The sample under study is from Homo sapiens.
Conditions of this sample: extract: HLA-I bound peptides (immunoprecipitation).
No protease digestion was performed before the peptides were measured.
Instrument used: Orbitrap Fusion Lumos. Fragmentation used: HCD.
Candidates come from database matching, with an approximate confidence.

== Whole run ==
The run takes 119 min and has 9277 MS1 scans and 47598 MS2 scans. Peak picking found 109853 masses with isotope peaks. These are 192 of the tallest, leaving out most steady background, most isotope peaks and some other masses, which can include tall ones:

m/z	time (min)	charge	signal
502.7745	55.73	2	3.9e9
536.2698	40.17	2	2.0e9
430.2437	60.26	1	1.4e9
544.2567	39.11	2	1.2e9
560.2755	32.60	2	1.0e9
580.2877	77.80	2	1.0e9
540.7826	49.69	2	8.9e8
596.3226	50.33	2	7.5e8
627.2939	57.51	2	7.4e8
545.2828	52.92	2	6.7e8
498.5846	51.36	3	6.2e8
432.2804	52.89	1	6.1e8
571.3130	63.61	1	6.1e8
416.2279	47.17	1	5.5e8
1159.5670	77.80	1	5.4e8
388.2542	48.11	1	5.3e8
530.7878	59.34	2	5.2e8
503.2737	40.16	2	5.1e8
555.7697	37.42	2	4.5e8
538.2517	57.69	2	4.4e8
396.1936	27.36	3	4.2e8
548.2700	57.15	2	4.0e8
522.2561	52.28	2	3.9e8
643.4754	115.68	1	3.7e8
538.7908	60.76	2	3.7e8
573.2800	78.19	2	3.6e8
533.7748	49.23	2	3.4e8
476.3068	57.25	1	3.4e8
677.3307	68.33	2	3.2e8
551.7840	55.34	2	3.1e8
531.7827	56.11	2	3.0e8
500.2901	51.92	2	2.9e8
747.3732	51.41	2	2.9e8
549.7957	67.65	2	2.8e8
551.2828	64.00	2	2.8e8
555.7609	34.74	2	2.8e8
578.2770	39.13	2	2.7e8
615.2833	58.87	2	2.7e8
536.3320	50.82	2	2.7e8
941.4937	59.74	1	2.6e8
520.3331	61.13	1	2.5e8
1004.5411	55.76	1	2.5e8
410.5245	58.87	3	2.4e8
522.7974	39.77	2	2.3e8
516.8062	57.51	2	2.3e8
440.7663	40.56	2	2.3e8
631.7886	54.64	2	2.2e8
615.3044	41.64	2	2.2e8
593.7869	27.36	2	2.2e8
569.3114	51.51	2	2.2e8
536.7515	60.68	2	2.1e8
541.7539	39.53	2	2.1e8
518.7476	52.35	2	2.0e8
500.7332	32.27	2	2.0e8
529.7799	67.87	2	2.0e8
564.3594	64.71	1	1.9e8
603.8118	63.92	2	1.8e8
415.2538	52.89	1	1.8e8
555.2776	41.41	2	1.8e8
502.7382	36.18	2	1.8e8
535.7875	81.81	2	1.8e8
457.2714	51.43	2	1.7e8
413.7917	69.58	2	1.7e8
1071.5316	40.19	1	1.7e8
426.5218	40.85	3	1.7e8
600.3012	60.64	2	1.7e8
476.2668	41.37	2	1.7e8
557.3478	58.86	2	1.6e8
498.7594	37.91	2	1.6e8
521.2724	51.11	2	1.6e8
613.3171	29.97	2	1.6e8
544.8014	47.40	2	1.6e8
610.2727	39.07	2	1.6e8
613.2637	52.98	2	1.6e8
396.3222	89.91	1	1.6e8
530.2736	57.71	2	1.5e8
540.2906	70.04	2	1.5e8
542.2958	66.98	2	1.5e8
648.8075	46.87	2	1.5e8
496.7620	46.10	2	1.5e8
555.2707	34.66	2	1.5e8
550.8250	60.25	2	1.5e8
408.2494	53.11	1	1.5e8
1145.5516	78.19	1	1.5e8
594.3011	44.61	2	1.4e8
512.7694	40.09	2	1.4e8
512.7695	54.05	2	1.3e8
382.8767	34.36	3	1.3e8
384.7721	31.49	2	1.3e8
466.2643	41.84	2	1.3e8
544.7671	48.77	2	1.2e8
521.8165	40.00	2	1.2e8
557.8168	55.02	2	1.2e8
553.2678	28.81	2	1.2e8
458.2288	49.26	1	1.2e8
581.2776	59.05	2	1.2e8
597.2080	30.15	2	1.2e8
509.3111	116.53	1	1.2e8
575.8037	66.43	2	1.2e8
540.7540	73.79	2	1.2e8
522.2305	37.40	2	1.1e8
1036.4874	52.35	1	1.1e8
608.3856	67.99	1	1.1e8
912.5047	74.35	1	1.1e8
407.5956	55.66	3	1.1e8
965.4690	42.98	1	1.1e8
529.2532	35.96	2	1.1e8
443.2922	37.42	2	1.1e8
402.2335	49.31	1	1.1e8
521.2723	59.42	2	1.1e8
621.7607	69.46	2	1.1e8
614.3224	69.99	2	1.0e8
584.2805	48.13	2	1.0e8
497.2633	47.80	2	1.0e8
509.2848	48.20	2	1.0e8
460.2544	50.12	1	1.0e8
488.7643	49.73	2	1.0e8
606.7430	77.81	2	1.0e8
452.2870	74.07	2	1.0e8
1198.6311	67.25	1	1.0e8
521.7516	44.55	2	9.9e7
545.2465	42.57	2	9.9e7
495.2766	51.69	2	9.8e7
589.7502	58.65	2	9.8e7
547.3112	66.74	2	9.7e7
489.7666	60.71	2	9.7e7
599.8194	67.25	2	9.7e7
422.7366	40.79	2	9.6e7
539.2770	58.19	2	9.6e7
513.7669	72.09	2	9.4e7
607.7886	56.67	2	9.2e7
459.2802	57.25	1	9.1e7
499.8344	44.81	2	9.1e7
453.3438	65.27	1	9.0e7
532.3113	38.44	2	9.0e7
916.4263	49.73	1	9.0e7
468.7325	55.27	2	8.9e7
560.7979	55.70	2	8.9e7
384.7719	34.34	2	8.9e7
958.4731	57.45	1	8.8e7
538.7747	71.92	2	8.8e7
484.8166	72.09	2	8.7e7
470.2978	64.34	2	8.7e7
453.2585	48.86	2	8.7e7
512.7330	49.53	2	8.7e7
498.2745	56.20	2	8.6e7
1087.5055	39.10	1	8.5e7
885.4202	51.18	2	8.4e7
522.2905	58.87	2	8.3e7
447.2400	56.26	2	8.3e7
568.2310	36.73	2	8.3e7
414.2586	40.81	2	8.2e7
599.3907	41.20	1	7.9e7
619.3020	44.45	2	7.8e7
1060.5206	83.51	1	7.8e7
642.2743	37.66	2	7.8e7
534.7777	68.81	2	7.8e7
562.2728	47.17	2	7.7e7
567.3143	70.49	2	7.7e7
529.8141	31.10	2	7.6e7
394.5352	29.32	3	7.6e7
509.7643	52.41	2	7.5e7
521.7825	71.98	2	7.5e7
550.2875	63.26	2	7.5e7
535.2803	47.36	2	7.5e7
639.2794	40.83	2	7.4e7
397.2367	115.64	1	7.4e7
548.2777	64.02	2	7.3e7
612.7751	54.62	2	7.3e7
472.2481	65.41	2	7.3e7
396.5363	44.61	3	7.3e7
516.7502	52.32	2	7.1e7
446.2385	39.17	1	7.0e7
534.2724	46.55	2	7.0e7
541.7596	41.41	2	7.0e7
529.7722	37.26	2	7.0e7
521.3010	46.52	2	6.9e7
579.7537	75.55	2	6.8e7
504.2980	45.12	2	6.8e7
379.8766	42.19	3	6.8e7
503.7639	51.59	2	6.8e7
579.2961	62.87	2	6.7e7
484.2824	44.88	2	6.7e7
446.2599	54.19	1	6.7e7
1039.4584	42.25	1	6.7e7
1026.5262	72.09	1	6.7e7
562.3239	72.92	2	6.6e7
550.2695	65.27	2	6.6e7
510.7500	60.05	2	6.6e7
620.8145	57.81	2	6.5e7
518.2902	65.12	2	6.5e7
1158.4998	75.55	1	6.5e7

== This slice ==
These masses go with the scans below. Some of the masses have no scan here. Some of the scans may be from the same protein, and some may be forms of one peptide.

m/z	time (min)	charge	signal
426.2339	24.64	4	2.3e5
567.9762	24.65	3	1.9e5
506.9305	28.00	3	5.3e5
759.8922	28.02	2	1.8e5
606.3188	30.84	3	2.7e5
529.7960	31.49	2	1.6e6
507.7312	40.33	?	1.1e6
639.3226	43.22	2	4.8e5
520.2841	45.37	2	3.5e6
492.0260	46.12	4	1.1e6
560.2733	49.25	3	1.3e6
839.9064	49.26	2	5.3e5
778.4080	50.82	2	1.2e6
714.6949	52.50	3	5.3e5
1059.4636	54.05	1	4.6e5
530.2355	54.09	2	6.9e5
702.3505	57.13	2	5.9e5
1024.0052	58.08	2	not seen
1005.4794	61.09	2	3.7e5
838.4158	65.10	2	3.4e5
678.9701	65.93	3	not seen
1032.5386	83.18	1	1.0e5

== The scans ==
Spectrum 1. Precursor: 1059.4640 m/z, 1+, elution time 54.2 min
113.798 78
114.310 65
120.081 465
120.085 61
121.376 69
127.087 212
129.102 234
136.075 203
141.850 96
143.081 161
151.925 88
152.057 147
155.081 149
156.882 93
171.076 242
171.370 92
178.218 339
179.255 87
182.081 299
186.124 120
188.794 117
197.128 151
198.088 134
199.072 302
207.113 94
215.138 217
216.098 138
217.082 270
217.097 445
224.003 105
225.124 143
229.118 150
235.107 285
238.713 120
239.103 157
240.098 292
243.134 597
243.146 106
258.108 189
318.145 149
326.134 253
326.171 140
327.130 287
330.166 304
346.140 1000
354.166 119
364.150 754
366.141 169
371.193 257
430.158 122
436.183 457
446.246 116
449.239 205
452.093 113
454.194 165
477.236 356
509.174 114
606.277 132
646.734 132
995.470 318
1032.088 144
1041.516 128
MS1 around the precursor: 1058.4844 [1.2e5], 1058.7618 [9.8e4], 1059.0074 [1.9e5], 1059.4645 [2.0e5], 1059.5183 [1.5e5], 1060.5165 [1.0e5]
ID: FSELEQSGY [0.99]
Protein: T-cell surface glycoprotein CD3 epsilon chain (CD3E, P07766)
Fragment ions: 120.081 [immonium F], 136.075 [immonium Y], 182.081 [y1+], 207.113 [a2+], 235.107 [b2+], 239.103 [y2+], 326.134 [y3+], 330.166 [SEL internal], 364.150 [b3+], 371.193 [LEQ internal], 436.183 [y4-H2O+], 449.239 [a4+], 454.194 [y4+], 477.236 [b4+], 606.277 [b5+]

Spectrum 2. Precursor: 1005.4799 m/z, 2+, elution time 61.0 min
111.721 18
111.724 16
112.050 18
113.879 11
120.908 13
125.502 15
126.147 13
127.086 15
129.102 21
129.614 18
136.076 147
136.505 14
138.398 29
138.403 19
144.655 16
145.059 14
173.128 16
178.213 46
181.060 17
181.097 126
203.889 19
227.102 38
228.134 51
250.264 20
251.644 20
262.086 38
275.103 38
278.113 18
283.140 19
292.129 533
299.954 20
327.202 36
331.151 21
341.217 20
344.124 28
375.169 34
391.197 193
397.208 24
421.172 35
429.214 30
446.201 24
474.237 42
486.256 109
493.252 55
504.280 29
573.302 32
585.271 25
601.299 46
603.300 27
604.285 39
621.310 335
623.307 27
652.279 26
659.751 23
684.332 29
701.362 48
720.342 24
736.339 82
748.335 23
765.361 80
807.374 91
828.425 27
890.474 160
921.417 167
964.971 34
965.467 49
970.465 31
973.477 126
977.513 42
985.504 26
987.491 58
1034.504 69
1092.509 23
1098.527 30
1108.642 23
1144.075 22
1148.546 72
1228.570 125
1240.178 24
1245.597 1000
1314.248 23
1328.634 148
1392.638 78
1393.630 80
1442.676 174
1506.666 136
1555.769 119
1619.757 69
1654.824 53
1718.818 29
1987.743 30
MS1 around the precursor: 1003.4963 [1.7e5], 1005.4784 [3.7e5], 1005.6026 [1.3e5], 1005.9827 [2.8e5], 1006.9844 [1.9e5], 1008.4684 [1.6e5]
ID: YQVLNM[Oxidation]PNLNADQRNGF [0.99]
Protein: Immunoglobulin G-binding protein A (spa, P38507, Staphylococcus aureus), a common contaminant
Fragment ions: 136.076 [immonium Y], 228.134 [QV internal], 262.086 [NM[Oxidation] internal], 275.103 [b2-NH3+], 292.129 [b2+], 327.202 [VLN internal], 341.217 [QVL internal], 375.169 [LNM[Oxidation] internal], 391.197 [b3+], 474.237 [VLNM[Oxidation] internal], 493.252 [y4+], 504.280 [b4+], 601.299 [b5-NH3+], 604.285 [y5-NH3+], 621.310 [y5+], 623.307 [y11++], 701.362 [b6-CH4SO+], 736.339 [y6+], 748.335 [b6-NH3+], 765.361 [b6+], 807.374 [y7+], 921.417 [y8+], 973.477 [precursor-CH4SO++], 1034.504 [y9+], 1148.546 [y10+], 1228.570 [y11-NH3+], 1245.597 [y11+], 1328.634 [y12-CH4SO+], 1392.638 [y12+], 1393.630 [y12+ isotope], 1442.676 [y13-CH4SO+], 1506.666 [y13+], 1555.769 [y14-CH4SO+], 1619.757 [y14+], 1654.824 [y15-CH4SO+], 1718.818 [y15+]

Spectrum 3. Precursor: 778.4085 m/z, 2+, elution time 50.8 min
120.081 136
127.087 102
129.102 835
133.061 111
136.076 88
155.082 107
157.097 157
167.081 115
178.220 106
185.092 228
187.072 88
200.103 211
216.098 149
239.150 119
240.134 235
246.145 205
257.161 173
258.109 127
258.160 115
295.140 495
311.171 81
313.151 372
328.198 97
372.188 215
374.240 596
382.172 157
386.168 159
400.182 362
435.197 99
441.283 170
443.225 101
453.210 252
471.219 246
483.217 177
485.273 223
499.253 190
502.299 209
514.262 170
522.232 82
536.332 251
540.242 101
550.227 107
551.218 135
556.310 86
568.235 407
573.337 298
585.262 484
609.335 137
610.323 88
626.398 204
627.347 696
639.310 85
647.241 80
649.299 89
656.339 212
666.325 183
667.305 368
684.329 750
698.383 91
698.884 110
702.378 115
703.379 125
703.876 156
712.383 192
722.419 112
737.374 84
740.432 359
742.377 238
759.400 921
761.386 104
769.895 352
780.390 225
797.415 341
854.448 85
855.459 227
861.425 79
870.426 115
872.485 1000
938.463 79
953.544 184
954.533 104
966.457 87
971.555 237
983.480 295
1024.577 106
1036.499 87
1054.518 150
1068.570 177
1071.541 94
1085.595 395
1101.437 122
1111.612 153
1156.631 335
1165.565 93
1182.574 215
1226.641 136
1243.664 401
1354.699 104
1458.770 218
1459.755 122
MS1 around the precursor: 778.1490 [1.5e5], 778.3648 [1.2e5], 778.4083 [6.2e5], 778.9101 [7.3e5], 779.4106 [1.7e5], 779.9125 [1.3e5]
ID: PSQSANVLGEAQKLN [0.99]
Protein: Immunoglobulin G-binding protein A (spa, P38507, Staphylococcus aureus), a common contaminant
Fragment ions: 133.061 [y1+], 157.097 [a2+], 167.081 [b2-H2O+], 185.092 [b2+], 187.072 [GE internal], 200.103 [AQ internal], 216.098 [SQ internal], 246.145 [y2+], 257.161 [QK internal], 258.109 [GEA internal], 295.140 [b3-H2O+], 313.151 [b3+], 328.198 [AQK internal], 372.188 [a4+], 374.240 [y3+], 382.172 [b4-H2O+], 386.168 [GEAQ internal], 400.182 [b4+], 441.283 [AQKL internal], 443.225 [a5+], 453.210 [b5-H2O+], 471.219 [b5+], 485.273 [y4-NH3+], 502.299 [y4+], 556.310 [y5-NH3+], 568.235 [b6-NH3+], 573.337 [y5+], 585.262 [b6+], 656.339 [a7+], 666.325 [b7-H2O+], 667.305 [b7-NH3+], 684.329 [b7+], 702.378 [y6+], 703.379 [b14-H2O++], 703.876 [b14-H2O++ isotope], 712.383 [b14++], 742.377 [y7-NH3+], 759.400 [y7+], 769.895 [precursor-NH3++], 780.390 [b8-NH3+], 797.415 [b8+], 855.459 [y8-NH3+], 872.485 [y8+], 953.544 [y9-H2O+], 954.533 [y9-NH3+], 966.457 [b10-NH3+], 971.555 [y9+], 983.480 [b10+], 1036.499 [b11-H2O+], 1054.518 [b11+], 1068.570 [y10-NH3+], 1085.595 [y10+], 1156.631 [y11+], 1182.574 [b12+], 1226.641 [y12-NH3+], 1243.664 [y12+], 1354.699 [y13-NH3+]

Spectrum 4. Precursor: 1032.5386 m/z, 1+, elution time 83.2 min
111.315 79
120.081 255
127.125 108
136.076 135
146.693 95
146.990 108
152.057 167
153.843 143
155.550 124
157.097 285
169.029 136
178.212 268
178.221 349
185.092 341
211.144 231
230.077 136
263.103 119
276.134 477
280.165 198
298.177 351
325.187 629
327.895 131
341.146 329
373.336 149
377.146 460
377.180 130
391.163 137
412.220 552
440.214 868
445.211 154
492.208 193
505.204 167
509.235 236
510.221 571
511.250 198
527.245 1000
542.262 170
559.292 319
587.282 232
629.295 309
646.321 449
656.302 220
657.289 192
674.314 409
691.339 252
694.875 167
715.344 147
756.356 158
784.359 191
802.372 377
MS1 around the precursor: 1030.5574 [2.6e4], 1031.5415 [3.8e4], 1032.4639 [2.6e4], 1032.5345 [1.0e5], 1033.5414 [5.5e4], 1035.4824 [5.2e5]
ID: SPLNDFQVL [0.99]
Protein: Hepatocyte growth factor-like protein (MST1, P26927)
Fragment ions: 120.081 [immonium F], 157.097 [a2+], 185.092 [b2+], 298.177 [b3+], 325.187 [PLN internal], 377.146 [NDF internal], 391.163 [DFQ internal], 412.220 [b4+], 440.214 [PLND internal], 505.204 [NDFQ internal], 509.235 [b5-H2O+], 510.221 [b5-NH3+], 527.245 [b5+], 587.282 [PLNDF internal], 646.321 [a6+], 656.302 [b6-H2O+], 657.289 [b6-NH3+], 674.314 [b6+], 715.344 [PLNDFQ internal], 784.359 [b7-H2O+], 802.372 [b7+]

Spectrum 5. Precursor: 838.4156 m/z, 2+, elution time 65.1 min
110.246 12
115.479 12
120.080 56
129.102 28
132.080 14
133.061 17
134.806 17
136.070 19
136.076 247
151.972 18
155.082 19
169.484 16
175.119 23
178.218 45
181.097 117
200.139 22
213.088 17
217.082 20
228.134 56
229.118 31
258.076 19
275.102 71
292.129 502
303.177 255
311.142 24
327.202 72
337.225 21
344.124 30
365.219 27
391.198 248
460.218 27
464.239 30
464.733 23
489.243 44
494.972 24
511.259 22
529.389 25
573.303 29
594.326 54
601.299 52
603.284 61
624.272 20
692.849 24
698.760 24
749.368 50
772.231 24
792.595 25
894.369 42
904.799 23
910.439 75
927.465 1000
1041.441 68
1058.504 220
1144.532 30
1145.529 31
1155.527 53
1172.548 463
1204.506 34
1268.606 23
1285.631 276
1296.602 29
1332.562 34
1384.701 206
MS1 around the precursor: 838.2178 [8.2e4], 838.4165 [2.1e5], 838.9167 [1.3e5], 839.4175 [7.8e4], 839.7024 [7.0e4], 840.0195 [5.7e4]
Against scan 2, this peptide measures about 334.13 Da lighter. Shared peaks include that scan's b2+ and b3+. Moved by the same mass: scan 2's y12+ to 1058.504 (y9+ here), y13+ to 1172.548 (y10+ here), y14+ to 1285.631 (y11+ here), y15+ to 1384.701 (y12+ here).
ID: YQVLNMPNLNADQR [0.99]
Protein: Immunoglobulin G-binding protein A (spa, P38507, Staphylococcus aureus), a common contaminant
Fragment ions: 136.076 [immonium Y], 175.119 [y1+], 200.139 [QV-CO internal], 228.134 [QV internal], 275.102 [b2-NH3+], 292.129 [b2+], 303.177 [y2+], 327.202 [VLN internal], 391.198 [b3+], 464.239 [y8++], 489.243 [y4+], 601.299 [b5-NH3+], 603.284 [y5+], 692.849 [y12++], 749.368 [b6+], 910.439 [y8-NH3+], 927.465 [y8+], 1058.504 [y9+], 1155.527 [y10-NH3+], 1172.548 [y10+], 1268.606 [y11-NH3+], 1285.631 [y11+], 1384.701 [y12+]

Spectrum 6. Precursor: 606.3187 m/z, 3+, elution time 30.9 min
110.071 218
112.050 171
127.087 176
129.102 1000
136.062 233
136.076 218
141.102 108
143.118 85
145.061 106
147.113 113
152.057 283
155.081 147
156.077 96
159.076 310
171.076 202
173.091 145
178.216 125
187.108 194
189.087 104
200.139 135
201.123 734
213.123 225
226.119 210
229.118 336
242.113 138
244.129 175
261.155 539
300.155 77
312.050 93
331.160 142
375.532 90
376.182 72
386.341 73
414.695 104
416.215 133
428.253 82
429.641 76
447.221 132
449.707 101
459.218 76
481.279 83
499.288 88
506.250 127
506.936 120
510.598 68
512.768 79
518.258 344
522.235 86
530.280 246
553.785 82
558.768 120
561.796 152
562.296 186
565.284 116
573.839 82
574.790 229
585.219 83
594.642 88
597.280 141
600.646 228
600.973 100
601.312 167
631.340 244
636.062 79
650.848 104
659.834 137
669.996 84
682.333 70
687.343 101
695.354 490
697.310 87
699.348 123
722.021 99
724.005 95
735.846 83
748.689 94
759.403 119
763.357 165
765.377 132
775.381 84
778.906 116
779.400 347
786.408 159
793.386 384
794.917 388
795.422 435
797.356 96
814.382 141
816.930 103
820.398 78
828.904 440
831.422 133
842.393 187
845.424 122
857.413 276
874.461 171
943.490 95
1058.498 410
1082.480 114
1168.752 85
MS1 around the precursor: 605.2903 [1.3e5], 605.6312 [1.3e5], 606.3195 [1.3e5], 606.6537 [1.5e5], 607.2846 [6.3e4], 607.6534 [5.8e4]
ID: DIAKANGTTADKIAADNK [0.99]
Protein: Immunoglobulin G-binding protein A (spa, P38507, Staphylococcus aureus), a common contaminant
Fragment ions: 129.102 [y1-H2O+], 147.113 [y1+], 201.123 [a2+], 229.118 [b2+], 244.129 [y2-NH3+], 261.155 [y2+], 300.155 [b3+], 331.160 [GTTA internal], 376.182 [y3+], 416.215 [TADK internal], 428.253 [b4+], 447.221 [y4+], 481.279 [b5-H2O+], 499.288 [b5+], 518.258 [y5+], 530.280 [y16+++], 600.646 [precursor-NH3+++], 631.340 [y6+], 659.834 [y13++], 695.354 [y14++], 759.403 [y15++], 778.906 [b16++], 786.408 [y16-NH3++], 794.917 [y16++], 795.422 [y16++ isotope], 874.461 [y8+], 943.490 [b10+], 1058.498 [b11+]

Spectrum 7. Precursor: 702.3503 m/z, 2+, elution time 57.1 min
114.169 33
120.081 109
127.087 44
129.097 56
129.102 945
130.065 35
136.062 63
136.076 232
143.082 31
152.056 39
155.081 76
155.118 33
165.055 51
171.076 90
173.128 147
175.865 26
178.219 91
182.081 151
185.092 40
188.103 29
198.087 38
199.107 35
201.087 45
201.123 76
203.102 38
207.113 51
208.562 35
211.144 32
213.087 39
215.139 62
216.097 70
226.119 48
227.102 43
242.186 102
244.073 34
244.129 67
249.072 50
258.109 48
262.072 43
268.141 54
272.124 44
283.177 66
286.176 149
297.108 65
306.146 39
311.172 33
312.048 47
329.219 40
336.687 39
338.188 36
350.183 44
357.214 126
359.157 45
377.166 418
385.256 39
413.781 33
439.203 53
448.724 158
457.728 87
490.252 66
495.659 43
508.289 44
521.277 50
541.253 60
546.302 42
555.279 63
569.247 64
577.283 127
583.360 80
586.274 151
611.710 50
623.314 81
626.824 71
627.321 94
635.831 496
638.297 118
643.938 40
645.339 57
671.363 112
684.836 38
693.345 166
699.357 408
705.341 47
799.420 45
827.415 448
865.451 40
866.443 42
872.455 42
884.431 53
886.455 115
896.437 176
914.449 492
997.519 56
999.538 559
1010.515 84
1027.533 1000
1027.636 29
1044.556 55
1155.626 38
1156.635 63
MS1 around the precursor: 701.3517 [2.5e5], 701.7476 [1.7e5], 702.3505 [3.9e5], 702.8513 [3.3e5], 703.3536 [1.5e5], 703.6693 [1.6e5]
ID: [Gln->pyro-Glu]-QRNGFIQSLKDD [0.99]
Protein: Immunoglobulin G-binding protein A (spa, P38507, Staphylococcus aureus), a common contaminant
Fragment ions: 120.081 [immonium F], 173.128 [SL-CO internal], 188.103 [QS-CO internal], 198.087 [QS-H2O internal], 201.123 [SL internal], 216.097 [QS internal], 242.186 [LK internal], 244.129 [KD internal], 249.072 [y2+], 268.141 [b2+], 329.219 [SLK internal], 350.183 [b6++], 357.214 [LKD internal], 359.157 [y3-H2O+], 377.166 [y3+], 439.203 [b4+], 448.724 [b8-H2O++], 457.728 [b8++], 490.252 [y4+], 569.247 [b5-NH3+], 577.283 [y5+], 586.274 [b5+], 626.824 [b11-H2O++], 627.321 [b11-NH3++], 635.831 [b11++], 671.363 [a6+], 693.345 [precursor-H2O++], 699.357 [b6+], 705.341 [y6+], 799.420 [a7+], 827.415 [b7+], 886.455 [a8+], 896.437 [b8-H2O+], 914.449 [b8+], 999.538 [a9+], 1027.533 [b9+], 1155.626 [b10+]

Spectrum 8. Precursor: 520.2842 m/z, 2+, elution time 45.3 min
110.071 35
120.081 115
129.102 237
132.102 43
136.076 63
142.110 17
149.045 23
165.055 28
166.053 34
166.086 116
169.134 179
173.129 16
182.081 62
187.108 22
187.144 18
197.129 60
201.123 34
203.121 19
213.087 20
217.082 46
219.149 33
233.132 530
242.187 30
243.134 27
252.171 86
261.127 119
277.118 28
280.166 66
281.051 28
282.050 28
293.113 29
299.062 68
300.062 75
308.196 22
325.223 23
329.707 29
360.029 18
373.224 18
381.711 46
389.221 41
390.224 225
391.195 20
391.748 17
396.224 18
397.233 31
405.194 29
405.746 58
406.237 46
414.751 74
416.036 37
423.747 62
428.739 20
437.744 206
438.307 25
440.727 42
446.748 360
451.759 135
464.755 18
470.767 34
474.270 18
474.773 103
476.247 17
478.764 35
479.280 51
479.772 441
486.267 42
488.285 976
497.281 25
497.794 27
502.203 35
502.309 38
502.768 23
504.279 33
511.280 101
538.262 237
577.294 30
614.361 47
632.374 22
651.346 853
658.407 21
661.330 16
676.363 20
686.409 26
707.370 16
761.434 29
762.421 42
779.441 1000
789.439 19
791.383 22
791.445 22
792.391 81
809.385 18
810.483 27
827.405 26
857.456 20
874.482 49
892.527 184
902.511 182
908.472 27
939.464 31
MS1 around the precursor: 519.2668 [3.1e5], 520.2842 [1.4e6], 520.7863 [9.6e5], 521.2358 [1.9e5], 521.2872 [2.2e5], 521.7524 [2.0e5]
ID: M[Oxidation]LKIRSEF [0.99]
Protein: Annexin A2 (ANXA2, P07355) (or a close relative)
Fragment ions: 120.081 [immonium F], 166.086 [y1+], 197.129 [b2-CH4SO+], 217.082 [SE internal], 233.132 [a2+], 242.187 [LK internal], 261.127 [b2+], 277.118 [y2-H2O+], 325.223 [b3-CH4SO+], 329.707 [b5++], 373.224 [b6++], 381.711 [y6-NH3++], 389.221 [b3+], 390.224 [y6++], 428.739 [b7-H2O++], 437.744 [b7++], 438.307 [b4-CH4SO+], 486.267 [IRSE internal], 488.285 [precursor-CH4SO++], 502.309 [b4+], 511.280 [precursor-H2O++], 538.262 [y4+], 651.346 [y5+], 658.407 [b5+], 761.434 [y6-H2O+], 762.421 [y6-NH3+], 779.441 [y6+], 810.483 [b7-CH4SO+], 857.456 [b7-NH3+], 874.482 [b7+], 892.527 [y7+]

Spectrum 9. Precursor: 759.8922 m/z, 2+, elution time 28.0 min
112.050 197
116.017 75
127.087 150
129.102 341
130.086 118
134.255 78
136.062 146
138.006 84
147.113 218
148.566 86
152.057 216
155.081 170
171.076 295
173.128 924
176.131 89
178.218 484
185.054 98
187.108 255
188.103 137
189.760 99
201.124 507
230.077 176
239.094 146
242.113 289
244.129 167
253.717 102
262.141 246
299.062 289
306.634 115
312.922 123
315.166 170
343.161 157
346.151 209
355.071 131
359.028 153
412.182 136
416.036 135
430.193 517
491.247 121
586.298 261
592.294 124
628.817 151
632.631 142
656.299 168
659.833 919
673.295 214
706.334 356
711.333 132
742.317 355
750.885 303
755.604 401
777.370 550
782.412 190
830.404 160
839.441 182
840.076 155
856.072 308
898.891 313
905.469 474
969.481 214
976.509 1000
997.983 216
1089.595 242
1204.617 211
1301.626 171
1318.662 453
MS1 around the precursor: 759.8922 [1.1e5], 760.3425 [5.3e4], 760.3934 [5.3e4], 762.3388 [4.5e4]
ID: TVNDIAKANGTTADK [0.99]
Protein: Immunoglobulin G-binding protein A (spa, P38507, Staphylococcus aureus), a common contaminant
Fragment ions: 129.102 [y1-H2O+], 130.086 [y1-NH3+], 147.113 [y1+], 173.128 [a2+], 201.124 [b2+], 230.077 [ND internal], 244.129 [y2-H2O+], 262.141 [y2+], 315.166 [b3+], 343.161 [NDI internal], 412.182 [b4-H2O+], 430.193 [b4+], 592.294 [y6+], 659.833 [y13++], 706.334 [y7+], 750.885 [precursor-H2O++], 777.370 [y8+], 905.469 [y9+], 976.509 [y10+], 1089.595 [y11+], 1204.617 [y12+], 1301.626 [y13-NH3+], 1318.662 [y13+]

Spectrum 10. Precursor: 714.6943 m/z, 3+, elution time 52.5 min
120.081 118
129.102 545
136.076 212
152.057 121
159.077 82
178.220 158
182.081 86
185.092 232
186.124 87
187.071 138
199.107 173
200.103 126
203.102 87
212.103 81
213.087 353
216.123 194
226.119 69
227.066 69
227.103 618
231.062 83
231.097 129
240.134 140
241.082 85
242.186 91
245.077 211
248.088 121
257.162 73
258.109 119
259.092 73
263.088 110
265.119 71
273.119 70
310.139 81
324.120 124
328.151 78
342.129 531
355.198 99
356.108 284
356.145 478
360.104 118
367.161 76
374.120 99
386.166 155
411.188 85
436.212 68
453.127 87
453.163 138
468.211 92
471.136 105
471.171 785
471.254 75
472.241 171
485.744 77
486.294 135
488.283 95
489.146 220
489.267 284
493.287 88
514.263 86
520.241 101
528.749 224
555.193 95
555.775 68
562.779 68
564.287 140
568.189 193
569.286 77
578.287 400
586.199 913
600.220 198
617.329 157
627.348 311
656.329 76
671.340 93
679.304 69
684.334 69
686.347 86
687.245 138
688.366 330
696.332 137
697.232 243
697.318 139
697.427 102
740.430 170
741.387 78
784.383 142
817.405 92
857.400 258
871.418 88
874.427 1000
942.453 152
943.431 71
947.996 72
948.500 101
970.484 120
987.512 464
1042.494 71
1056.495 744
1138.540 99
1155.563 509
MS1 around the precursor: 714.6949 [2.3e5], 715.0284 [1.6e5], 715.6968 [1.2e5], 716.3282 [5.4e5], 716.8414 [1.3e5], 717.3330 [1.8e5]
ID: LKDDPSQSANVLGEAQKLND [0.99]
Protein: Immunoglobulin G-binding protein A (spa, P38507, Staphylococcus aureus), a common contaminant
Fragment ions: 231.062 [y2-NH3+], 242.186 [b2+], 248.088 [y2+], 258.109 [GEA internal], 273.119 [SAN internal], 386.166 [GEAQ internal], 436.212 [b8++], 471.254 [y4-H2O+], 472.241 [b4+], 485.744 [y9-NH3++], 489.267 [y4+], 520.241 [b10-NH3++], 528.749 [b10++], 578.287 [b11++], 617.329 [y5+], 656.329 [b6+], 671.340 [y6-NH3+], 688.366 [y6+], 784.383 [b7+], 817.405 [y7+], 857.400 [y8-NH3+], 871.418 [b8+], 874.427 [y8+], 942.453 [b9+], 947.996 [b18++], 948.500 [b18++ isotope], 970.484 [y9-NH3+], 987.512 [y9+], 1056.495 [b10+], 1138.540 [b11-NH3+], 1155.563 [b11+]

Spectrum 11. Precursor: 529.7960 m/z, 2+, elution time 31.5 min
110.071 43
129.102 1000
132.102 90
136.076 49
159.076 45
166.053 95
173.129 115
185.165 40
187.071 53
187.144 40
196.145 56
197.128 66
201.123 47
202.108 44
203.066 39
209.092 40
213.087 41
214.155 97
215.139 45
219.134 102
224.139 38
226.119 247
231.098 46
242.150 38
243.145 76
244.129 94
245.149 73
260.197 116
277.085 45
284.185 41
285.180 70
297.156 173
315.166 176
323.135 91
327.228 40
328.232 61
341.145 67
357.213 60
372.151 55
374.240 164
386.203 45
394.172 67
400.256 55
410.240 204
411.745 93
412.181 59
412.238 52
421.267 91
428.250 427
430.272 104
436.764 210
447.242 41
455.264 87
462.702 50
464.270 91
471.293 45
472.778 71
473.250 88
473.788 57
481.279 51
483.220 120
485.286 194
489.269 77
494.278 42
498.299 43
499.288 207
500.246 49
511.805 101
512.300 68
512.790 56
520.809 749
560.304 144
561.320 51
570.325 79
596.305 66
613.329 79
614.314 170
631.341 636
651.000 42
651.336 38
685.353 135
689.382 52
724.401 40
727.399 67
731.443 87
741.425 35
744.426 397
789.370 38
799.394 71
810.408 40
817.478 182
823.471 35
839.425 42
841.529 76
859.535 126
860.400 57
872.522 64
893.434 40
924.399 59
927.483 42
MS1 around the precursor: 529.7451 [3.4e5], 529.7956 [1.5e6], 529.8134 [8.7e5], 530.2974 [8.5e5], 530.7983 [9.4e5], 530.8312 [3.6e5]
ID: ADKIAADNKL [0.99]
Protein: Immunoglobulin G-binding protein A (spa, P38507, Staphylococcus aureus), a common contaminant
Fragment ions: 132.102 [y1+], 159.076 [a2+], 187.071 [b2+], 260.197 [y2+], 297.156 [b3-H2O+], 315.166 [b3+], 357.213 [y3-NH3+], 372.151 [AADN internal], 374.240 [y3+], 400.256 [a4+], 410.240 [b4-H2O+], 428.250 [b4+], 436.764 [y8++], 471.293 [a5+], 481.279 [b5-H2O+], 489.269 [y4+], 494.278 [y9++], 499.288 [b5+], 560.304 [y5+], 570.325 [b6+], 613.329 [y6-H2O+], 614.314 [y6-NH3+], 631.341 [y6+], 685.353 [b7+], 727.399 [y7-NH3+], 744.426 [y7+], 799.394 [b8+], 872.522 [y8+], 927.483 [b9+]

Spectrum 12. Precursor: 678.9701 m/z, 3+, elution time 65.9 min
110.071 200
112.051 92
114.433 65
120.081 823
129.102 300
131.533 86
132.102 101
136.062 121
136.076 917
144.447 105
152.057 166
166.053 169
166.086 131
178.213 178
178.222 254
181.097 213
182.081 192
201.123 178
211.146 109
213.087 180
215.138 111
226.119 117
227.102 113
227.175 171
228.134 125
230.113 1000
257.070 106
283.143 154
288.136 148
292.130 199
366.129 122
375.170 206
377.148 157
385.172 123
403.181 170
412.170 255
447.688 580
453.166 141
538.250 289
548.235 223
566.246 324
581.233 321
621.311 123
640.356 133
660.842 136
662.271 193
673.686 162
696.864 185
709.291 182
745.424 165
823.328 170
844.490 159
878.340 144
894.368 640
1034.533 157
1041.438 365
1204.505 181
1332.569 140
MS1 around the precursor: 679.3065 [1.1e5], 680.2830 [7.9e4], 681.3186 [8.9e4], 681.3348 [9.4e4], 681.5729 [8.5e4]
ID: HDEAQQNAFYQVLNM[Oxidation]PN [0.99]
Protein: Immunoglobulin G-binding protein A (spa, P38507, Staphylococcus aureus), a common contaminant
Fragment ions: 110.071 [immonium H], 120.081 [immonium F], 136.076 [immonium Y], 213.087 [y2-NH3+], 228.134 [QV internal], 230.113 [y2+], 292.130 [YQ internal], 375.170 [LNM[Oxidation] internal], 377.148 [y3+], 412.170 [b7++], 447.688 [b8++], 453.166 [b4+], 581.233 [b5+], 709.291 [b6+], 823.328 [b7+], 894.368 [b8+], 1041.438 [b9+], 1204.505 [b10+], 1332.569 [b11+]

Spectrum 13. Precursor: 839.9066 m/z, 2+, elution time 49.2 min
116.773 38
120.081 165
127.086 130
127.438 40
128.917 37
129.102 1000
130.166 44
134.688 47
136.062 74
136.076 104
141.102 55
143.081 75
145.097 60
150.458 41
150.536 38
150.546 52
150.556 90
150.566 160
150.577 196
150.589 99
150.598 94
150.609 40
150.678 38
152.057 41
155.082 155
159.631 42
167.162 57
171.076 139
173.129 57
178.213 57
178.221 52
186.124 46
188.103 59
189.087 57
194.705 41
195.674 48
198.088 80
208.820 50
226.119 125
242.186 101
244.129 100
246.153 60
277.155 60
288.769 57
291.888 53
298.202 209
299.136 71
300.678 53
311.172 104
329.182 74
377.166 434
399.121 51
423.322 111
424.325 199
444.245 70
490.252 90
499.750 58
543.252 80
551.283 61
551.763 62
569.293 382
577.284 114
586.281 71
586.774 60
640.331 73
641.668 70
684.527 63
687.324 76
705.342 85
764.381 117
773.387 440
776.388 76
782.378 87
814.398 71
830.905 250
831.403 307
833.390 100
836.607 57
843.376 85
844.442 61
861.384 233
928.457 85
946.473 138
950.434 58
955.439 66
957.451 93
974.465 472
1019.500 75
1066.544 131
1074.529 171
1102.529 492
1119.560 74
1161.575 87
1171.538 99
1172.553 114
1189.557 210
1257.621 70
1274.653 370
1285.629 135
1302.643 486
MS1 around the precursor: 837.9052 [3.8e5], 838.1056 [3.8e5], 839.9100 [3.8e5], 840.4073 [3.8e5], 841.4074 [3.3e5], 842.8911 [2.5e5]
Relative to scan 7, the neutral mass is about 275.11 Da heavier. The peaks in common include scan 7's y3+, y4+, y5+ and y6+. Shifted by that mass: that scan's b2+ to 543.252 (b4+ here), b5+ to 861.384 (b7+ here), b6+ to 974.465 (b8+ here), b7+ to 1102.529 (b9+ here), b8+ to 1189.557 (b10+ here).
ID: EEQRNGFIQSLKDD [0.99]
Protein: Immunoglobulin G-binding protein A (spa, P38507, Staphylococcus aureus), a common contaminant
Fragment ions: 120.081 [immonium F], 242.186 [LK internal], 244.129 [KD internal], 311.172 [IQS-H2O internal], 329.182 [IQS internal], 377.166 [y3+], 444.245 [SLKD internal], 490.252 [y4+], 543.252 [b4+], 551.763 [b9++], 577.284 [y5+], 586.281 [b10-H2O++], 586.774 [b10-NH3++], 687.324 [y6-H2O+], 705.342 [y6+], 764.381 [b13-H2O++], 773.387 [b13++], 830.905 [precursor-H2O++], 831.403 [precursor-H2O++ isotope], 833.390 [a7+], 843.376 [b7-H2O+], 861.384 [b7+], 946.473 [a8+], 957.451 [b8-NH3+], 974.465 [b8+], 1074.529 [a9+], 1102.529 [b9+], 1171.538 [b10-H2O+], 1189.557 [b10+], 1274.653 [y11-H2O+], 1285.629 [b11-NH3+], 1302.643 [b11+]

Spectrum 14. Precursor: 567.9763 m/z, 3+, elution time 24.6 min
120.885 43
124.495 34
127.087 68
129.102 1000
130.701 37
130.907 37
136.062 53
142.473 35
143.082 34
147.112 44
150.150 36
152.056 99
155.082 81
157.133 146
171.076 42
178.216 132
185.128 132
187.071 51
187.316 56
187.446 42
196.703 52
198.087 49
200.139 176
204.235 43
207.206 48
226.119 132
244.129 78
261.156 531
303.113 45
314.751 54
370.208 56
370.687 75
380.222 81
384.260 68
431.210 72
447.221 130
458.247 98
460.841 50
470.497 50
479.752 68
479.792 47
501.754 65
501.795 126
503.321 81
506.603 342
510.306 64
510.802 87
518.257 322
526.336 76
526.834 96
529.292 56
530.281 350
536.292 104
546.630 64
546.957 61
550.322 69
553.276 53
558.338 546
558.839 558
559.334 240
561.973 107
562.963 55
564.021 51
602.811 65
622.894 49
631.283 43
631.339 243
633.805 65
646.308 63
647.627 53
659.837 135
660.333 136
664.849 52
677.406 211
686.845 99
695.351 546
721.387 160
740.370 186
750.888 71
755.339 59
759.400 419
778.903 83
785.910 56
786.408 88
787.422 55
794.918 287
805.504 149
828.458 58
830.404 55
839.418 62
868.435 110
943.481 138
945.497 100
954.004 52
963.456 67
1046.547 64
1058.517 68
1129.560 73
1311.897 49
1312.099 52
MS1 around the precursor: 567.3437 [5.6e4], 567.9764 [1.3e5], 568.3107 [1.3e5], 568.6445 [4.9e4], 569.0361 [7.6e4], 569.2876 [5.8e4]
Relative to scan 6, the neutral mass is about 115.03 Da lighter. The peaks in common include that scan's y4+, y5+, y6+, y13++, y14++, y15++, y16++ and y16+++. Moved by the same mass, divided by the ion's charge: scan 6's b3+ to 185.128 (b2+ here), b5+ to 384.260 (b4+ here), b10+ to 828.458 (b9+ here), b11+ to 943.481 (b10+ here), b16++ to 721.387 (b15++ here).
ID: IAKANGTTADKIAADNK [0.99]
Protein: Immunoglobulin G-binding protein A (spa, P38507, Staphylococcus aureus), a common contaminant
Fragment ions: 129.102 [y1-H2O+], 147.112 [y1+], 157.133 [a2+], 185.128 [b2+], 244.129 [y2-NH3+], 261.156 [y2+], 370.208 [b8-H2O++], 380.222 [y7++], 384.260 [b4+], 447.221 [y4+], 506.603 [y15+++], 518.257 [y5+], 530.281 [y16+++], 536.292 [b11++], 561.973 [precursor-H2O+++], 602.811 [y12++], 631.339 [y6+], 659.837 [y13++], 660.333 [y13++ isotope], 686.845 [y14-NH3++], 695.351 [y14++], 721.387 [b15++], 750.888 [y15-NH3++], 759.400 [y15++], 785.910 [y16-H2O++], 786.408 [y16-NH3++], 794.918 [y16++], 828.458 [b9+], 943.481 [b10+], 945.497 [y9+], 1046.547 [y10+]

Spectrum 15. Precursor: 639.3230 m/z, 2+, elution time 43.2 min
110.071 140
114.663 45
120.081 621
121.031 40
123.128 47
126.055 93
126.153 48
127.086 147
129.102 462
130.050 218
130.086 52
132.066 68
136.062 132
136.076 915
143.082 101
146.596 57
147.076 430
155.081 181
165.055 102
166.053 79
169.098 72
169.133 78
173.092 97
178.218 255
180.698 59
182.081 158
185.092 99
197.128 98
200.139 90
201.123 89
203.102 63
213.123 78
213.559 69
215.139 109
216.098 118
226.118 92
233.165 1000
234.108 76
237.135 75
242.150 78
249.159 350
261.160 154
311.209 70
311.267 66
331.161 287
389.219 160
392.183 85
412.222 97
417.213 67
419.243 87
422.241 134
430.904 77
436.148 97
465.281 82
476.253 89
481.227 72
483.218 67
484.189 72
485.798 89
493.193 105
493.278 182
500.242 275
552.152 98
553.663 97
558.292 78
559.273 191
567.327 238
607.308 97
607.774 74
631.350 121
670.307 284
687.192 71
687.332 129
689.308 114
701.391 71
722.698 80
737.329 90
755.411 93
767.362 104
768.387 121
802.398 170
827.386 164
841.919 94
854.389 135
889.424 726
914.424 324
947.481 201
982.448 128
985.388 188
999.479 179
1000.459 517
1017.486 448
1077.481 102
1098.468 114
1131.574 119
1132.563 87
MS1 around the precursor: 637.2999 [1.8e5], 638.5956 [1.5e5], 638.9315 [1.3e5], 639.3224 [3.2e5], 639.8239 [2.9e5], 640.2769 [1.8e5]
ID: FIQSLKDDPSQ [0.99]
Protein: Immunoglobulin G-binding protein A (spa, P38507, Staphylococcus aureus), a common contaminant
Fragment ions: 120.081 [immonium F], 130.050 [y1-NH3+], 147.076 [y1+], 216.098 [y2-H2O+], 233.165 [a2+], 234.108 [y2+], 261.160 [b2+], 331.161 [y3+], 389.219 [b3+], 476.253 [b4+], 500.242 [y9-H2O++], 689.308 [y6+], 802.398 [y7+], 889.424 [y8+], 947.481 [b8+], 999.479 [y9-H2O+], 1000.459 [y9-NH3+], 1017.486 [y9+], 1131.574 [b10+]
Further peaks fit a co-eluting peptide: DSYSSSRSDLY, 2+, precursor 640.28. Ions: 182.081 [y1+], 827.386 [y7+], 914.424 [y8+], 985.388 [b9+], 1077.481 [y9+], 1098.468 [b10+]

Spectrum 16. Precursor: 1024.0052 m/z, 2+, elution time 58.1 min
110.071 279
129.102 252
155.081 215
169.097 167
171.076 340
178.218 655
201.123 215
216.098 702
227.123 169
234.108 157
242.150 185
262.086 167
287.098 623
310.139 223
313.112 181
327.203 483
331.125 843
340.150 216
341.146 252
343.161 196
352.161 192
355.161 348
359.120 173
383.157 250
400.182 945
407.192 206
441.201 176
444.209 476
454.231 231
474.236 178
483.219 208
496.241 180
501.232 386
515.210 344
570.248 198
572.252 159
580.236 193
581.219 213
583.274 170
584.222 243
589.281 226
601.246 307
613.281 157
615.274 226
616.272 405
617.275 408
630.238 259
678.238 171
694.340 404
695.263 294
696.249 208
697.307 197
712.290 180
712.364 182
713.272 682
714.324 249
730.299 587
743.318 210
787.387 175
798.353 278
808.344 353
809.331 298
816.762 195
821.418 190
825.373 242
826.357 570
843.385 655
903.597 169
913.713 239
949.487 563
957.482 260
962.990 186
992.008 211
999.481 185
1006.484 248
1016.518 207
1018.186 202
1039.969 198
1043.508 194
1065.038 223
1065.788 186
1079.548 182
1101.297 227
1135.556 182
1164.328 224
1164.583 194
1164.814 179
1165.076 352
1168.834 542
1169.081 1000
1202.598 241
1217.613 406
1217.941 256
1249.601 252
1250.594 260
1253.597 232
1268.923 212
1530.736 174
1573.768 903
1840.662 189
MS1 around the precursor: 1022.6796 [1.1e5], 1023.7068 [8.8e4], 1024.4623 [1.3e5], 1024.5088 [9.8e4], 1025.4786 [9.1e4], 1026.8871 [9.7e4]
ID: VLNM[Oxidation]PNLNADQRNGFIQS [0.90]
Protein: Immunoglobulin G-binding protein A (spa, P38507, Staphylococcus aureus), a common contaminant
Fragment ions: 216.098 [y2-H2O+], 234.108 [y2+], 327.203 [b3+], 474.236 [b4+], 787.387 [y14++], 821.418 [y7+], 949.487 [y8+], 992.008 [precursor-CH4SO++], 1135.556 [y10+], 1249.601 [y11+], 1250.594 [y11+ isotope], 1573.768 [y14+]

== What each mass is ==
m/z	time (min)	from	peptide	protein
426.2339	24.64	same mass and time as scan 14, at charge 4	IAKANGTTADKIAADNK	spa of Staphylococcus aureus, a contaminant
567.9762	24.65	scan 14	IAKANGTTADKIAADNK	spa of Staphylococcus aureus, a contaminant
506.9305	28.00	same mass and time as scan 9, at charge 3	TVNDIAKANGTTADK	spa of Staphylococcus aureus, a contaminant
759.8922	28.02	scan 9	TVNDIAKANGTTADK	spa of Staphylococcus aureus, a contaminant
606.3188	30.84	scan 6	DIAKANGTTADKIAADNK	spa of Staphylococcus aureus, a contaminant
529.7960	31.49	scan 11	ADKIAADNKL	spa of Staphylococcus aureus, a contaminant
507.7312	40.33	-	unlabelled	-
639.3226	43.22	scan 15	FIQSLKDDPSQ	spa of Staphylococcus aureus, a contaminant
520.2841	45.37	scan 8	M[Oxidation]LKIRSEF	ANXA2 (or a close relative)
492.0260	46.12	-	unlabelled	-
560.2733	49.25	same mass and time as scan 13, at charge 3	EEQRNGFIQSLKDD	spa of Staphylococcus aureus, a contaminant
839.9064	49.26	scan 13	EEQRNGFIQSLKDD	spa of Staphylococcus aureus, a contaminant
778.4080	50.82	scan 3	PSQSANVLGEAQKLN	spa of Staphylococcus aureus, a contaminant
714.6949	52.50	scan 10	LKDDPSQSANVLGEAQKLND	spa of Staphylococcus aureus, a contaminant
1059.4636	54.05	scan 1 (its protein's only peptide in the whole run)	FSELEQSGY	CD3E (rests on one peptide)
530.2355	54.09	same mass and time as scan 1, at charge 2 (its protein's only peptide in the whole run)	FSELEQSGY	CD3E (rests on one peptide)
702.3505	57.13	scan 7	[Gln->pyro-Glu]-QRNGFIQSLKDD	spa of Staphylococcus aureus, a contaminant
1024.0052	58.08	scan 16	VLNM[Oxidation]PNLNADQRNGFIQS	spa of Staphylococcus aureus, a contaminant
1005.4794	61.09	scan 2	YQVLNM[Oxidation]PNLNADQRNGF	spa of Staphylococcus aureus, a contaminant
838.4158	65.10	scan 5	YQVLNMPNLNADQR	spa of Staphylococcus aureus, a contaminant
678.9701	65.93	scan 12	HDEAQQNAFYQVLNM[Oxidation]PN	spa of Staphylococcus aureus, a contaminant
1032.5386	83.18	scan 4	SPLNDFQVL	MST1

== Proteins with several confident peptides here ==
- Scans 2, 3, 5, 6, 7, 9, 10, 11, 12, 13, 14, 15 and 16: 13 peptides of Immunoglobulin G-binding protein A (spa, P38507, Staphylococcus aureus), a common contaminant. These scans cover residues 39-87, 119-132 and 422-443 of its 508 residues.